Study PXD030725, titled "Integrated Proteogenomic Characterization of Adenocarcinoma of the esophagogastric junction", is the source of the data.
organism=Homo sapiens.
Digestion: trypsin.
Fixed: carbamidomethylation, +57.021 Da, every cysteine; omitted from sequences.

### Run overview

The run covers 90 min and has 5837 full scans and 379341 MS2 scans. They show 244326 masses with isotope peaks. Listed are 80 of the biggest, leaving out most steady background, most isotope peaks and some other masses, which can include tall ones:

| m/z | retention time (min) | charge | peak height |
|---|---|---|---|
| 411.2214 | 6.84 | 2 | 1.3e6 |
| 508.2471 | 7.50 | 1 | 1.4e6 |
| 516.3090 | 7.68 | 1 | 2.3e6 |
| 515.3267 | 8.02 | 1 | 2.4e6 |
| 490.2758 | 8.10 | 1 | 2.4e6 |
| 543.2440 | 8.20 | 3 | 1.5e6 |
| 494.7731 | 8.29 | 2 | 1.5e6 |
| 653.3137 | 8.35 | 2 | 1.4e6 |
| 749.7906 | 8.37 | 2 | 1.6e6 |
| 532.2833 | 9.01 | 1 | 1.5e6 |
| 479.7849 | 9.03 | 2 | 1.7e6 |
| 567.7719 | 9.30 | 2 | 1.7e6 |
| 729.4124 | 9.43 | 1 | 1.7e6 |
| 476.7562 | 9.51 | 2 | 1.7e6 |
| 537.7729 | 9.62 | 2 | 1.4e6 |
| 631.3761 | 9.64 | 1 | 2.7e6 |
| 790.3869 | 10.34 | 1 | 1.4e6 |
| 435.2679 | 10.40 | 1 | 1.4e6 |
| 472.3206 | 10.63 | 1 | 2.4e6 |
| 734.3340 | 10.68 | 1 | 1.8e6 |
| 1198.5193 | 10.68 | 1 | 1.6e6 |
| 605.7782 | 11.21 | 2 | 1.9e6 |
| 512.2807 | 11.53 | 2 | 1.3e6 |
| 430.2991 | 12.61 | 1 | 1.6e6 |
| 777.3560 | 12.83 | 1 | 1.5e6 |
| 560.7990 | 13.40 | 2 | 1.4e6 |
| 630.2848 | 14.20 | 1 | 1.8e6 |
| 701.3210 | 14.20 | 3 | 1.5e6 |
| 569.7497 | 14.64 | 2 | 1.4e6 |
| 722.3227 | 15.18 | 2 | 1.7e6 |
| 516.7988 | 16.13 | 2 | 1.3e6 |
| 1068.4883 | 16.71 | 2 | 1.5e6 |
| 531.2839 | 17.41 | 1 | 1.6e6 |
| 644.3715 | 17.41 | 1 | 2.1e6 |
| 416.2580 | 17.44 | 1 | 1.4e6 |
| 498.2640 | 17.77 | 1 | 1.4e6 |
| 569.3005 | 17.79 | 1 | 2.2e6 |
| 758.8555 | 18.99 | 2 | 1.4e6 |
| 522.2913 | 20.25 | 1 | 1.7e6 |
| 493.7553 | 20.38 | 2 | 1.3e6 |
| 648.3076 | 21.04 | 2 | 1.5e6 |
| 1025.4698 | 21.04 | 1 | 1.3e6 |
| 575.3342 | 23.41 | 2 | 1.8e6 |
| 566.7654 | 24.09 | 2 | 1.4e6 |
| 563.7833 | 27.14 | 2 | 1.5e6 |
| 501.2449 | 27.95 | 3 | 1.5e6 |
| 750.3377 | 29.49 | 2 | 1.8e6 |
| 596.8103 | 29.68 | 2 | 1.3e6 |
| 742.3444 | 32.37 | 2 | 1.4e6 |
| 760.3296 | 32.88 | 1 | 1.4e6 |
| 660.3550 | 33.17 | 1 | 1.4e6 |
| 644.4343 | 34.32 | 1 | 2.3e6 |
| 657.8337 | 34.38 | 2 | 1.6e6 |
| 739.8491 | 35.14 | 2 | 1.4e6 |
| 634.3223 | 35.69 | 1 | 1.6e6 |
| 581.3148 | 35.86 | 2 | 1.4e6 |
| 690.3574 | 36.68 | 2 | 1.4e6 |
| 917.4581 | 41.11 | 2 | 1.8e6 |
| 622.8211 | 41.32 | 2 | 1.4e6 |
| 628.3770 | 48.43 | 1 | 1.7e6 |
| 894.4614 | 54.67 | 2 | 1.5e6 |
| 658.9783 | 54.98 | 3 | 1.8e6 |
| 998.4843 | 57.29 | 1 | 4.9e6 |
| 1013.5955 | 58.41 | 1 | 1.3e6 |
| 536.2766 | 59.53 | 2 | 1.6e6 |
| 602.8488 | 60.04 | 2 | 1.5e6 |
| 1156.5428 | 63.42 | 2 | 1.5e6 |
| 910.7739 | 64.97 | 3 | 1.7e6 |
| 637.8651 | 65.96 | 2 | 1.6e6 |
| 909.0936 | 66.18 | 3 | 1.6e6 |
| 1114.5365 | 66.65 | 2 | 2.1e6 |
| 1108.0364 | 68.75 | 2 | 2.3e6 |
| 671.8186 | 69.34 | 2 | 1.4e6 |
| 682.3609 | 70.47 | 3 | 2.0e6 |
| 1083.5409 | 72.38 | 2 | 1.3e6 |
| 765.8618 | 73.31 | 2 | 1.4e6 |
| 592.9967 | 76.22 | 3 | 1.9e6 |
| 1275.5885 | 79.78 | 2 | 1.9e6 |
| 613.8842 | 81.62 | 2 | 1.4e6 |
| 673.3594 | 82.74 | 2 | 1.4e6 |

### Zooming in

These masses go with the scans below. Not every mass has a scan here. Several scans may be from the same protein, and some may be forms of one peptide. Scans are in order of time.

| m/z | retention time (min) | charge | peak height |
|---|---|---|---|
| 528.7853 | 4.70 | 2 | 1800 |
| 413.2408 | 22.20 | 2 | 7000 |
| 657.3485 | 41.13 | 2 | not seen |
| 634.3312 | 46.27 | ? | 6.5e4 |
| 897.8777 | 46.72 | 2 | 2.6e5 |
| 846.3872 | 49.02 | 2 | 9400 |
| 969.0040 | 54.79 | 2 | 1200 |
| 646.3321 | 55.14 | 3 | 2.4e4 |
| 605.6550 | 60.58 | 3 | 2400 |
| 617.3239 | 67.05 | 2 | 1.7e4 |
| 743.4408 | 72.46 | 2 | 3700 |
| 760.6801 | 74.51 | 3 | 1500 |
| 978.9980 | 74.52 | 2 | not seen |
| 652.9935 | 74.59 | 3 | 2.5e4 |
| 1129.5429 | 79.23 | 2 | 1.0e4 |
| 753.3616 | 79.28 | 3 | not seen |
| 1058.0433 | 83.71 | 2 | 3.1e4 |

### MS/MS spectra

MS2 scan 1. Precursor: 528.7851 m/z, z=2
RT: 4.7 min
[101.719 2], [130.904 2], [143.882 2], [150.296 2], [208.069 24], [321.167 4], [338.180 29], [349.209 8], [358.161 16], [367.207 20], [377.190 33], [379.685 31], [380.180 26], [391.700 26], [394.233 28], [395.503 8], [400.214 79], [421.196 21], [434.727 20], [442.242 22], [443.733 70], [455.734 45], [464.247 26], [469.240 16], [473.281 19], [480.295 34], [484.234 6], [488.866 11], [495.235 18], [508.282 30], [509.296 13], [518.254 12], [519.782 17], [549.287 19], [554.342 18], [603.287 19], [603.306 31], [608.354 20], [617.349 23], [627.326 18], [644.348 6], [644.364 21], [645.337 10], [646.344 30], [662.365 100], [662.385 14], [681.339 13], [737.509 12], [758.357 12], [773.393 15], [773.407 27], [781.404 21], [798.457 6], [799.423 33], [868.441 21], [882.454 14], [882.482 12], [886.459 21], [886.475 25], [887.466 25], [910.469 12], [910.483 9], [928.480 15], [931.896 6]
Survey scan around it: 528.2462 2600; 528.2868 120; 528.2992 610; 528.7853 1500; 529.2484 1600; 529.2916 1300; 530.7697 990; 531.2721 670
Best hit: GLSHLHQHK
Assignment confidence: very high
Protein: TRAF2 and NCK-interacting protein kinase (TNIK, Q9UKE5)
Peak labels:
ion	m/z
internal LSH	338.18
b4-H2O	377.19
y6-NH3++	391.70
y6++	400.21
y7-H2O++	434.73
y7++	443.73
b8++	455.73
b5	508.28
parent-H2O++	519.78
y4	549.29
a6	617.35
b6-H2O	627.33
b6	645.34
y5	662.37
b7	773.41
y6	799.42
y7-H2O	868.44
y7	886.46
b8	910.47

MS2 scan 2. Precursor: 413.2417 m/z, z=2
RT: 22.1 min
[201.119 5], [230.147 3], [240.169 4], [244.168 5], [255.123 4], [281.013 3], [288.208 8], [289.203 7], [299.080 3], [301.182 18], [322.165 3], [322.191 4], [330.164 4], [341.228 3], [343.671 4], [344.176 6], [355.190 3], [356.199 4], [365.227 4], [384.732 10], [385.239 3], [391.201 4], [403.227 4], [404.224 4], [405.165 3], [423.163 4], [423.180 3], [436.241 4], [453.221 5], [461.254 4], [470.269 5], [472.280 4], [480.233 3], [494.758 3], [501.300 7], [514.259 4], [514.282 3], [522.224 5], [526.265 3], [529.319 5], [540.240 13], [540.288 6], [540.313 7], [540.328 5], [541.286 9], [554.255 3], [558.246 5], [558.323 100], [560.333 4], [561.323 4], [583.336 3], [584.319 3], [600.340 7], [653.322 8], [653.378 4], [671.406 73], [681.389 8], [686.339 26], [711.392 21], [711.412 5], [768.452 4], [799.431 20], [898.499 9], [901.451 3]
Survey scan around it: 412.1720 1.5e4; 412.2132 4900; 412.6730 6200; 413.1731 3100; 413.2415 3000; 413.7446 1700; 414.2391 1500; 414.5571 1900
Best hit: GPIGSIGPK
Assignment confidence: very high
Protein: Collagen alpha-3(VI) chain (COL6A3, P12111)
Peak labels:
ion	m/z
a3	240.17
y2	244.17
y3	301.18
y8++	384.73
y5	501.30
y6-H2O	540.31
y6-NH3	541.29
y6	558.32
y7	671.41
y8	768.45

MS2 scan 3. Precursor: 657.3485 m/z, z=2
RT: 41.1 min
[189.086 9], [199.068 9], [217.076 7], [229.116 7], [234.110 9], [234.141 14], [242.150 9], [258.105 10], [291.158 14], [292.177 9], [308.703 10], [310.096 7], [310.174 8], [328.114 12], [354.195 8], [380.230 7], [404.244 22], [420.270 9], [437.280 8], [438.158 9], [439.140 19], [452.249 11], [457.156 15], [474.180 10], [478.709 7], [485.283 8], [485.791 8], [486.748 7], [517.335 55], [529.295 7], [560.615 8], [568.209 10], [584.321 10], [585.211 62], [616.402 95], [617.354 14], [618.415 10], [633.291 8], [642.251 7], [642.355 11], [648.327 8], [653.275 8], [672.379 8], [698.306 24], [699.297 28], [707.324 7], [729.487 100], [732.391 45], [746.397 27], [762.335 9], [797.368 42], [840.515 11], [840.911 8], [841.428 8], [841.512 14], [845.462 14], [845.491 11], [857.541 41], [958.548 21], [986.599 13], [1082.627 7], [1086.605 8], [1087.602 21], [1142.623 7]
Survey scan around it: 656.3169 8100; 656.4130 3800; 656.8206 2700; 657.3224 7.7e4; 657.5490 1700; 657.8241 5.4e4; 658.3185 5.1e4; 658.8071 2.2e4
Best hit: (pyro)-EESEQIVLIGSK
Assignment confidence: moderate
Protein: Tyrosine-protein kinase SYK (SYK, P43405), if the peptide is right
Peak labels:
ion	m/z
y2	234.14
internal QI	242.15
y6++	308.70
b3	328.11
y4	404.24
y8-H2O++	420.27
b4-H2O	439.14
b4	457.16
internal ESEQ	474.18
y9-NH3++	485.28
y5	517.34
b5	585.21
y6	616.40
b6	698.31
y7	729.49
b7	797.37
y8-NH3	840.52
y8	857.54
y9	986.60

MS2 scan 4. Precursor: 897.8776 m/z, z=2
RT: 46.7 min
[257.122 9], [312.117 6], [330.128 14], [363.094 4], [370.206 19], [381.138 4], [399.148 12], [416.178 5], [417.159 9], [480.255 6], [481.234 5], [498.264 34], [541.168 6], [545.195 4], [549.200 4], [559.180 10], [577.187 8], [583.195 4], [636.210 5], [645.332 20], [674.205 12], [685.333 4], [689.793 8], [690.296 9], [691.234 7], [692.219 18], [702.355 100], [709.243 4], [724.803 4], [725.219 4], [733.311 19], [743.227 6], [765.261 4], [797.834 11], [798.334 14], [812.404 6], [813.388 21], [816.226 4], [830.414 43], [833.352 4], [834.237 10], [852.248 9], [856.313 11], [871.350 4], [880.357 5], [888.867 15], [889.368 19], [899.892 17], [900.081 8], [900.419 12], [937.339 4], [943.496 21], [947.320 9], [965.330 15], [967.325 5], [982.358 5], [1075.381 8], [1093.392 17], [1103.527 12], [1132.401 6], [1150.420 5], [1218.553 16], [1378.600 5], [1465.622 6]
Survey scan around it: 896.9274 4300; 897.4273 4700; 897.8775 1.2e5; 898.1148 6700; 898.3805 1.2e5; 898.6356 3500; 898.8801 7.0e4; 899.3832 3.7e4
Best hit: unidentified

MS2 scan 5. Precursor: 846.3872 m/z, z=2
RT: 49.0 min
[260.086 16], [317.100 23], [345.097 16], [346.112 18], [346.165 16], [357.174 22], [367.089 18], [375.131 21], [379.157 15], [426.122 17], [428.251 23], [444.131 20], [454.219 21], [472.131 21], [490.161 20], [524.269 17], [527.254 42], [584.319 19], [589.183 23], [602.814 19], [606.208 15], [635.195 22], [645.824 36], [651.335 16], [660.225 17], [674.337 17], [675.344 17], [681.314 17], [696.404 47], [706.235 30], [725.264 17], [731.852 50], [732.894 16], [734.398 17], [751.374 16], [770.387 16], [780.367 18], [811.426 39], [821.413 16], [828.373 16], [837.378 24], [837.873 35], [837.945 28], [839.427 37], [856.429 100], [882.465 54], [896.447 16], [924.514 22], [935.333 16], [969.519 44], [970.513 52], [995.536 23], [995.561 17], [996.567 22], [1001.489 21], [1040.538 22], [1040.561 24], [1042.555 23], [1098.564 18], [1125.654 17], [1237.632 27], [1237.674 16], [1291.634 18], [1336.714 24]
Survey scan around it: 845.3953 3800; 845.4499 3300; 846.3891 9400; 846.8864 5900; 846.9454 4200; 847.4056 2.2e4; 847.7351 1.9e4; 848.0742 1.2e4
Best hit: DNN(deam)GSYALCLLHEGK
Assignment confidence: moderate
Protein: Tyrosine-protein kinase SYK (SYK, P43405), if the peptide is right
Peak labels:
ion	m/z
internal N(deam)GS	260.09
b5-NH3	472.13
b6-NH3	635.20
y11++	645.82
y12++	674.34
y6	696.40
b7-NH3	706.24
y13++	731.85
y14-NH3++	780.37
parent-H2O++	837.38
parent-NH3++	837.87
y7	856.43
y8	969.52
y9	1040.56

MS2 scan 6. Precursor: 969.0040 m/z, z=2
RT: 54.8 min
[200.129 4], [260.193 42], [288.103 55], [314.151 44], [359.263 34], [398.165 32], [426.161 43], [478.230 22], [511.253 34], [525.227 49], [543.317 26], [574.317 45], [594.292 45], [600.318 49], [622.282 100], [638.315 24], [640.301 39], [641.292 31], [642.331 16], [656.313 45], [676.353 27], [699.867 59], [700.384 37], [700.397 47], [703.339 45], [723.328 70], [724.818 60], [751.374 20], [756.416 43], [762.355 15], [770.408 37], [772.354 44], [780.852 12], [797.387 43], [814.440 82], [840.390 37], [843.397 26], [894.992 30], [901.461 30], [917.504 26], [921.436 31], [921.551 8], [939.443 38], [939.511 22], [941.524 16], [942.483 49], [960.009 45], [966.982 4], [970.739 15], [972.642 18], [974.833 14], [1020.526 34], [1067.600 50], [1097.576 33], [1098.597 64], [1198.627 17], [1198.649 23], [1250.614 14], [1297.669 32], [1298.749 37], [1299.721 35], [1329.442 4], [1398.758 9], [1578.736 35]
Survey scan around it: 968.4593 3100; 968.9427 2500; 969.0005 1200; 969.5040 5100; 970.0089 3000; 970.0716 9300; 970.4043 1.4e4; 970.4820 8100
Best hit: FYDLTVTSAHDQSLVLK
Assignment confidence: very high
Protein: Collagen alpha-3(VI) chain (COL6A3, P12111)
Peak labels:
ion	m/z
y2	260.19
y3	359.26
a3	398.17
b3	426.16
b5-H2O	622.28
b5	640.30
y13++	699.87
b13-NH3++	724.82
y14++	756.42
b14-H2O++	780.85
b7	840.39
y8	939.51
parent-H2O++	960.01
y10	1097.58
y11	1198.65
y13	1398.76
b14	1578.74

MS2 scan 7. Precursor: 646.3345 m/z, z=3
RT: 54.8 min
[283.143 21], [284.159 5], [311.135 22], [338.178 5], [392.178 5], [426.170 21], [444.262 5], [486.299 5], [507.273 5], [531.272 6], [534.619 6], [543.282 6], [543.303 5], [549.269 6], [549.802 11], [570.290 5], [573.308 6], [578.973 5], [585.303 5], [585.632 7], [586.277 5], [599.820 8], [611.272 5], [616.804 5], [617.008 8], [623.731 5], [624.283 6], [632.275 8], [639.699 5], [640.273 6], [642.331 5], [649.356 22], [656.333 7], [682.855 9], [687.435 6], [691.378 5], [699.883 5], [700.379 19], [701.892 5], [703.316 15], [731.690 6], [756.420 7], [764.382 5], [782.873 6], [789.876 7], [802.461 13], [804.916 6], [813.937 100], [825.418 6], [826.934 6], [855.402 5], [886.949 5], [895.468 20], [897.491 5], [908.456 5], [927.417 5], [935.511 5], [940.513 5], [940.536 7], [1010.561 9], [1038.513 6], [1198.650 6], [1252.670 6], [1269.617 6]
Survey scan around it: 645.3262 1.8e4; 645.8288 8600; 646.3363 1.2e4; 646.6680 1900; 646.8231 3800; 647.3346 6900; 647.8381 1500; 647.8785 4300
Same neutral mass as scan 6, at another charge and at about the same time. Recurring here: scan 6's b3, y11, y13++ and y14++.
Best hit: FYDLTVTSAHDQSLVLK
Assignment confidence: very high
Protein: Collagen alpha-3(VI) chain (COL6A3, P12111)
Peak labels:
ion	m/z
a2	283.14
b2	311.14
internal YDL	392.18
b3	426.17
y11++	599.82
y12++	649.36
y6	687.44
y13-NH3++	691.38
y13++	699.88
y14++	756.42
b14++	789.88
y7	802.46
y15++	813.94
b16-H2O++	886.95
y16++	895.47
y9	1010.56
y11	1198.65

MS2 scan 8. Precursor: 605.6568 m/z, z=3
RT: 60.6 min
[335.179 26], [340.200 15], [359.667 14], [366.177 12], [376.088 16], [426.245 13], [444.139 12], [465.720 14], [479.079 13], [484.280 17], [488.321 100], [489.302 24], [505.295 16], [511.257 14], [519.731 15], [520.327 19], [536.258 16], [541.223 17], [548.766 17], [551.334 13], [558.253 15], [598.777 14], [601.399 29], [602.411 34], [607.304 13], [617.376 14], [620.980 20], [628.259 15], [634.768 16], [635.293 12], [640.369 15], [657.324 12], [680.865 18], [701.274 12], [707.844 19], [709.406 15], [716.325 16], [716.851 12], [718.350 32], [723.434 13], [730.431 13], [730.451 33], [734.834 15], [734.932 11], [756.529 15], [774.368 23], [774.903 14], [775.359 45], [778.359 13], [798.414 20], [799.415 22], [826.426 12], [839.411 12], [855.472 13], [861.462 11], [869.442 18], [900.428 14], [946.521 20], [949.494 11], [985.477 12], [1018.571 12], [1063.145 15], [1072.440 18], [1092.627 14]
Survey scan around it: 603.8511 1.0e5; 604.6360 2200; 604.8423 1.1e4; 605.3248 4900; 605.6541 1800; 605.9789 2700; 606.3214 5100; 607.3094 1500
Best hit: GVILHDYADTELLLSR
Assignment confidence: high
Protein: [F-actin]-monooxygenase MICAL3 (MICAL3, Q7RTP6)
Peak labels:
ion	m/z
internal LHD	366.18
y4	488.32
b5	520.33
b11-H2O++	598.78
y5	601.40
y12-H2O++	707.84
y12++	716.85
y6	730.45
b7	798.41
b8	869.44
y8	946.52

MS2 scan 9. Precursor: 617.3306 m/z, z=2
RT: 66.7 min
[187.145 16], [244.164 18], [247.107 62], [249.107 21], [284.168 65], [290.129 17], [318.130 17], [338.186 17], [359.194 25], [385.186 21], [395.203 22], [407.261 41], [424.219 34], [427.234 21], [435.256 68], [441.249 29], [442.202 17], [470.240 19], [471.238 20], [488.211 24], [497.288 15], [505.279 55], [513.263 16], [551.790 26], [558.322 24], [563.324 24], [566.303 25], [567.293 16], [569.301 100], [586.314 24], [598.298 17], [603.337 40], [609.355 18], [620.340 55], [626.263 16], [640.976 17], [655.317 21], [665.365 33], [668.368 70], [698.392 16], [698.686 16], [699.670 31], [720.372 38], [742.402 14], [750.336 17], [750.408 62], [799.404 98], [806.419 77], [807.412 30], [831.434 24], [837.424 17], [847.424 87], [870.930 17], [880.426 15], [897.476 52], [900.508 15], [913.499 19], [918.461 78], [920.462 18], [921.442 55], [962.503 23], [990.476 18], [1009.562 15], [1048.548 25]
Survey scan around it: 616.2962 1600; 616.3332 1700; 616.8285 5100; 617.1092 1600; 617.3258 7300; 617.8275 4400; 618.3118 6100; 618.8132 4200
Best hit: (pyro)-QLPIMVVGEHK
Assignment confidence: very high
Protein: WD repeat-containing protein 47 (WDR47, O94967)
Peak labels:
ion	m/z
y2	284.17
y3-H2O	395.20
a4	407.26
b4	435.26
internal PIMV	441.25
y4	470.24
y9++	505.28
b5	566.30
y5	569.30
b6	665.37
y6	668.37
y7	799.40
y9	1009.56

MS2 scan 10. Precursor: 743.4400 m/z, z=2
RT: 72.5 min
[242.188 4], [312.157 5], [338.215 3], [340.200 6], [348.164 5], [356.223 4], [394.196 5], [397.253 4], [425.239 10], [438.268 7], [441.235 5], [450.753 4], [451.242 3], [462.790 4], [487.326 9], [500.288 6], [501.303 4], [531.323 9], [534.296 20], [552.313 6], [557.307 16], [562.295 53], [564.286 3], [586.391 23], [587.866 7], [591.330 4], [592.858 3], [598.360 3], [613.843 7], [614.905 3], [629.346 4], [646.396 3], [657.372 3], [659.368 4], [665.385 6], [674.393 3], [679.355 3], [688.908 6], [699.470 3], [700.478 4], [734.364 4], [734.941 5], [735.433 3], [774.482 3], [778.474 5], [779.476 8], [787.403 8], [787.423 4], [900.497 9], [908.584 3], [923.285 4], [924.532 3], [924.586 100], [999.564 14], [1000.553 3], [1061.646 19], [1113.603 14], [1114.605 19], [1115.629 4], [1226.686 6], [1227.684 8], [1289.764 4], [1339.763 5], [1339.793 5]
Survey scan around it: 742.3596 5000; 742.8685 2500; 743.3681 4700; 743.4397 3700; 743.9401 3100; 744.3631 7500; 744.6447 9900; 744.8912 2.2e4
Best hit: (+26)-IGDLHPQIVNLLK
Assignment confidence: moderate
Protein: Collagen alpha-3(VI) chain (COL6A3, P12111), if the peptide is right
Peak labels:
ion	m/z
y2-H2O	242.19
b3	312.16
b4	425.24
internal PQIV	438.27
b8++	450.75
y8++	462.79
y4	487.33
b9++	500.29
y9++	531.32
internal PQIVN	552.31
b10++	557.31
b5	562.30
y5	586.39
y10++	587.87
b11++	613.84
y12-NH3++	665.39
y6	699.47
parent-NH3++	734.94
b7	787.40
b8	900.50
y8	924.59
b9	999.56
y9	1061.65
b10	1113.60
b10 13C	1114.61
b11	1226.69
b11 13C	1227.68
y11	1289.76
b12	1339.76

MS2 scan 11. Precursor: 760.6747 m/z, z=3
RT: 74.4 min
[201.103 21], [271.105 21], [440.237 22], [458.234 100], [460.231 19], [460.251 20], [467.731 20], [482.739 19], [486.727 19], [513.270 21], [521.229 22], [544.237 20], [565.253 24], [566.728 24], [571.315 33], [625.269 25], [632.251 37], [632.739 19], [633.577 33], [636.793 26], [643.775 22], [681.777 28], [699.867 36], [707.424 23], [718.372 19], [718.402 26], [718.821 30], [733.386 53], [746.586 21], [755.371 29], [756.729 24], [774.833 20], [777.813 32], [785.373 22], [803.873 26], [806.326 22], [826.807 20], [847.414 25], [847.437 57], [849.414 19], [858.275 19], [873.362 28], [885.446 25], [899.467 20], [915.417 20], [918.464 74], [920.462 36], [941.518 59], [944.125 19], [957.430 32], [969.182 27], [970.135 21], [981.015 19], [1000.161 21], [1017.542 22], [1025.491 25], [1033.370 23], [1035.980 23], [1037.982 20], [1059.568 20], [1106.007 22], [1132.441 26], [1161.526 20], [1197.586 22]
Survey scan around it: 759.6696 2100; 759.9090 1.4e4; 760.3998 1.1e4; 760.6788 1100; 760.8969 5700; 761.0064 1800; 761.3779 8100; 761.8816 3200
Best hit: VHCFEEACVMVAEFIPADR
Assignment confidence: very high
Protein: WD repeat-containing protein 47 (WDR47, O94967)
Peak labels:
ion	m/z
y4	458.23
b4	544.24
b9++	566.73
y5	571.32
b10++	632.25
b11++	681.78
y6	718.40
y7	847.44
b7	873.36
y8	918.46
y9	1017.54
b8	1033.37
b9	1132.44

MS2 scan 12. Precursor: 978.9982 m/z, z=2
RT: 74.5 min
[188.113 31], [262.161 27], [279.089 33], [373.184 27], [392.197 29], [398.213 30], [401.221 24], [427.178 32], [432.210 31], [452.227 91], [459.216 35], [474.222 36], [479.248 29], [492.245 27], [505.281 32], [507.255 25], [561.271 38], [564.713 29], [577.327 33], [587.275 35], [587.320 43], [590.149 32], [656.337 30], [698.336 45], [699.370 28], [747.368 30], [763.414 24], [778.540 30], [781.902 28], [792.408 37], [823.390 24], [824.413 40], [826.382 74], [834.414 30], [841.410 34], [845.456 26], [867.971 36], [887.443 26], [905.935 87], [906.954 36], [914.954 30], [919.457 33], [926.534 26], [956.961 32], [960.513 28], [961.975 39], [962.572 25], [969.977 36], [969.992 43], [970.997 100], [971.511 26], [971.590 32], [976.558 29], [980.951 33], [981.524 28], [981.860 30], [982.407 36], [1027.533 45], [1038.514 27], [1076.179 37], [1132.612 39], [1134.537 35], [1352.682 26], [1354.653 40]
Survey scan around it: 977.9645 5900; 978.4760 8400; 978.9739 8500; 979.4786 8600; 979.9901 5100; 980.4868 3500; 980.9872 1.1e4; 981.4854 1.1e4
Best hit: KFDTLWQLVEHYSYK
Assignment confidence: very high
Protein: Tyrosine-protein kinase SYK (SYK, P43405)
Peak labels:
ion	m/z
b3-H2O	373.18
internal TLW	401.22
b4	492.25
b5-H2O	587.32
b11++	699.37
b13++	824.41
y6	826.38
y13++	841.41
b14++	905.94
y14++	914.95
b7	919.46
parent-H2O++	969.99
y8	1038.51
y10	1352.68

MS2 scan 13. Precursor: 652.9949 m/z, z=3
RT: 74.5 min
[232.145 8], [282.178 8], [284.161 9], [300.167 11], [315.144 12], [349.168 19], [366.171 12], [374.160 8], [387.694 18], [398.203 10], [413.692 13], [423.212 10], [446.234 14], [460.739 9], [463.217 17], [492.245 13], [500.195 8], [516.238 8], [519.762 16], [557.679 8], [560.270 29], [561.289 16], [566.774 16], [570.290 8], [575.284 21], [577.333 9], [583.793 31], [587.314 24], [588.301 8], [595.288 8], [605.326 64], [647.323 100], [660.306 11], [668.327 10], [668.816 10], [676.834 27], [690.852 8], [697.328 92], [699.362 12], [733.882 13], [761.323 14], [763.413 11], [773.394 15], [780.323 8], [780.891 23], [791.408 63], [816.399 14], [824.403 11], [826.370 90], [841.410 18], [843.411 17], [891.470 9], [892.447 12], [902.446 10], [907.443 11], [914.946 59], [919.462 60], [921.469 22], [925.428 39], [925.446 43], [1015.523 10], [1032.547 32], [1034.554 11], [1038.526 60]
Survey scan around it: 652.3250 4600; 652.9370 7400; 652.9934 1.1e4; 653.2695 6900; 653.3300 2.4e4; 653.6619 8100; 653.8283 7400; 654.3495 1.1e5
The same neutral mass as scan 12, at another charge and at about the same time. Shared peaks include that scan's b4, b7, b11++, b13++, y6, y8, y13++ and y14++.
Best hit: KFDTLWQLVEHYSYK
Assignment confidence: very high
Protein: Tyrosine-protein kinase SYK (SYK, P43405)
Peak labels:
ion	m/z
internal LW	300.17
internal WQ	315.14
y5++	349.17
b6-NH3++	387.69
y6++	413.69
y7++	463.22
b4	492.25
y8++	519.76
y4	560.27
y9-NH3++	575.28
a5	577.33
y9++	583.79
b5-H2O	587.31
b5-NH3	588.30
b5	605.33
parent-NH3+++	647.32
y10-NH3++	668.33
y10++	676.83
b11-NH3++	690.85
y5	697.33
b11++	699.36
a6	763.41
b6-H2O	773.39
b12++	780.89
b6	791.41
b13++	824.40
y6	826.37
y13++	841.41
a7	891.47
b7-NH3	902.45
y14++	914.95
b7	919.46
y7	925.45
b8-NH3	1015.52
b8	1032.55
y8	1038.53

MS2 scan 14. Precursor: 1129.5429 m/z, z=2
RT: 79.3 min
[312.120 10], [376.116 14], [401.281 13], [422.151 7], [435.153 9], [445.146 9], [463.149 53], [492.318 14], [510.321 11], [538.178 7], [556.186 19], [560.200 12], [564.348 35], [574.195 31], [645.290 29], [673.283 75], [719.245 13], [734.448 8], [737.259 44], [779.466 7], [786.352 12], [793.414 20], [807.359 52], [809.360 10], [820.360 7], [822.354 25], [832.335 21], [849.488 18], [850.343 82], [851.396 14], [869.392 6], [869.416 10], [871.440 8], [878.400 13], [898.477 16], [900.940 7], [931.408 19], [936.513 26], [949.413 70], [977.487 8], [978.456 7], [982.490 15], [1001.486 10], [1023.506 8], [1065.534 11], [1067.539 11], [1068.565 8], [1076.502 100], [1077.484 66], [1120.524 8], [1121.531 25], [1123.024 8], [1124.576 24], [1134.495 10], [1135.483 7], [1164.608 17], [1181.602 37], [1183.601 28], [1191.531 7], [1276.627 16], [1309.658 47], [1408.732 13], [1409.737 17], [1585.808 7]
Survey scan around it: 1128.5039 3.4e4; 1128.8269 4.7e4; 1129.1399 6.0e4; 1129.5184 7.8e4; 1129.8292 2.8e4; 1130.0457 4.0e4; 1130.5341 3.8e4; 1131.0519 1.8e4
Best hit: EEAEDYLVQGGMSDGLYLLR
Assignment confidence: very high
Protein: Tyrosine-protein kinase SYK (SYK, P43405)
Peak labels:
ion	m/z
b3-H2O	312.12
y3	401.28
b5-H2O	556.19
y4	564.35
b5	574.20
b6-H2O	719.25
y6	734.45
b6	737.26
a7	822.35
b7-H2O	832.34
y7	849.49
b7	850.34
b8-H2O	931.41
y8	936.51
b8	949.41
y9	1067.54
b9	1077.48
parent-H2O++	1120.52
y10	1124.58
b10	1134.50
y11	1181.60
b11	1191.53
y12	1309.66
y13	1408.73
y13 13C	1409.74

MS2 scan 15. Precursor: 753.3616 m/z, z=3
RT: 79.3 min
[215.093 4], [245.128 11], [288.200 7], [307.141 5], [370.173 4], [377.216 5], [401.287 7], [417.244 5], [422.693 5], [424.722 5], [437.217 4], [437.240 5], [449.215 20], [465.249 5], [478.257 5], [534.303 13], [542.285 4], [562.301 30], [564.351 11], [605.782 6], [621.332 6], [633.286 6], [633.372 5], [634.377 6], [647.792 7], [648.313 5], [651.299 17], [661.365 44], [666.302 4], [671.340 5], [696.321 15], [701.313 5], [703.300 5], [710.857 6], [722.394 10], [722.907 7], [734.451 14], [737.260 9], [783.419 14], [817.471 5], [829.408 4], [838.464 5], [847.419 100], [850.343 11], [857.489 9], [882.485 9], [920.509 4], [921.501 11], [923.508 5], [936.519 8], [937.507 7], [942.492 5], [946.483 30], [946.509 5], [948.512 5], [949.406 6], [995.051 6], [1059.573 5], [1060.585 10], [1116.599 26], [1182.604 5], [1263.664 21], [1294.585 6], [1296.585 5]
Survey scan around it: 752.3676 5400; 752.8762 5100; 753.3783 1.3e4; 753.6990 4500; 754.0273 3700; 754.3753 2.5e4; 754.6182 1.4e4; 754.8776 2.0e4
The same neutral mass as scan 14, in a different charge state and at about the same time. Recurring here: scan 14's b6, b7, b8, y3, y4, y6 and y8.
Best hit: EEAEDYLVQGGMSDGLYLLR
Assignment confidence: high
Protein: Tyrosine-protein kinase SYK (SYK, P43405)
Peak labels:
ion	m/z
y2	288.20
y3	401.29
y4	564.35
y6	734.45
b6	737.26
b7	850.34
y8	936.52
b8	949.41

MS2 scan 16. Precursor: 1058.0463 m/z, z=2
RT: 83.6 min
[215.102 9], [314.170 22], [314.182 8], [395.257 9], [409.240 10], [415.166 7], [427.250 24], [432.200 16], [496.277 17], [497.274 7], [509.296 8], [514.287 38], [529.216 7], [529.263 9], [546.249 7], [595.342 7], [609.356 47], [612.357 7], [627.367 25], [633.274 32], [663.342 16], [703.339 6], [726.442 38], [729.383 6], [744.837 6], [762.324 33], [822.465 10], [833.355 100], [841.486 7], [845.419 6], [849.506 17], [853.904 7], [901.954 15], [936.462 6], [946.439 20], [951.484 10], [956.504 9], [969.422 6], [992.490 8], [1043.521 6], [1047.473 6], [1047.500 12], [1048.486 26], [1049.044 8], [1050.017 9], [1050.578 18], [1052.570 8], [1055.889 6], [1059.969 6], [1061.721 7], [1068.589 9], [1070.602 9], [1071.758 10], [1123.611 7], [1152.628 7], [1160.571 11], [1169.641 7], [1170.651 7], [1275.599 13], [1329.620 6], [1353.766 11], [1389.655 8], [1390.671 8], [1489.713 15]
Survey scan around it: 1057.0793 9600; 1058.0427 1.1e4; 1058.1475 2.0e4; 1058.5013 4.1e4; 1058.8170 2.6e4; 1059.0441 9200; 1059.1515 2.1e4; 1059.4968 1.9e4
Best hit: DVVLSIVNDLTIAESNCPR
Assignment confidence: very high
Protein: Collagen alpha-3(VI) chain (COL6A3, P12111)
Peak labels:
ion	m/z
b2	215.10
b3	314.17
b4-H2O	409.24
b4	427.25
y3	432.20
b5-H2O	496.28
b5	514.29
y4-NH3	529.22
y4	546.25
b6-H2O	609.36
b6	627.37
y5	633.27
b7	726.44
y6	762.32
b8-H2O	822.47
y7	833.36
y8	946.44
y9	1047.50
parent-H2O++	1049.04
b10-H2O	1050.58
b10	1068.59
b11-NH3	1152.63
y10	1160.57
b11	1169.64
b11 13C	1170.65
y11	1275.60
b13	1353.77
y12	1389.66

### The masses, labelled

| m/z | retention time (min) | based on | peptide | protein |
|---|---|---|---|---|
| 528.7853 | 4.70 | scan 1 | GLSHLHQHK | TNIK |
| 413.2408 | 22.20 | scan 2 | GPIGSIGPK | COL6A3 |
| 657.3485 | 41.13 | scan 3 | (pyro)-EESEQIVLIGSK (uncertain) | SYK, if the peptide is right |
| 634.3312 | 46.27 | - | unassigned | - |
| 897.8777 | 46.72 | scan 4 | unassigned | - |
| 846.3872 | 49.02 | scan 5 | DNN(deam)GSYALCLLHEGK (uncertain) | SYK, if the peptide is right |
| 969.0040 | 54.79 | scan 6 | FYDLTVTSAHDQSLVLK | COL6A3 |
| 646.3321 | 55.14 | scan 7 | FYDLTVTSAHDQSLVLK | COL6A3 |
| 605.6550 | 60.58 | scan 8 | GVILHDYADTELLLSR | MICAL3 |
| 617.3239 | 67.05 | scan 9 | (pyro)-QLPIMVVGEHK | WDR47 |
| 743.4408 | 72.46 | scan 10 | (+26)-IGDLHPQIVNLLK (uncertain) | COL6A3, if the peptide is right |
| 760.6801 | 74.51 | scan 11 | VHCFEEACVMVAEFIPADR | WDR47 |
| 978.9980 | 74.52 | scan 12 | KFDTLWQLVEHYSYK | SYK |
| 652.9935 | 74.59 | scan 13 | KFDTLWQLVEHYSYK | SYK |
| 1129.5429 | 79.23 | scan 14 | EEAEDYLVQGGMSDGLYLLR | SYK |
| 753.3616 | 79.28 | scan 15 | EEAEDYLVQGGMSDGLYLLR | SYK |
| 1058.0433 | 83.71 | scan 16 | DVVLSIVNDLTIAESNCPR | COL6A3 |

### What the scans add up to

- Scans 2, 6, 7 and 16: 3 peptides of Collagen alpha-3(VI) chain (COL6A3, P12111). These scans cover residues 2044-2052, 2423-2441 and 3019-3035 of its 3177 residues. Scan 10 may belong here too.
- Scans 9 and 11: 2 peptides of WD repeat-containing protein 47 (WDR47, O94967). These scans cover residues 162-180 and 878-888 of its 919 residues.
- Scans 12, 13, 14 and 15: 2 peptides of Tyrosine-protein kinase SYK (SYK, P43405). These scans cover residues 23-42 and 233-247 of its 635 residues. Scans 3 and 5 may belong here too.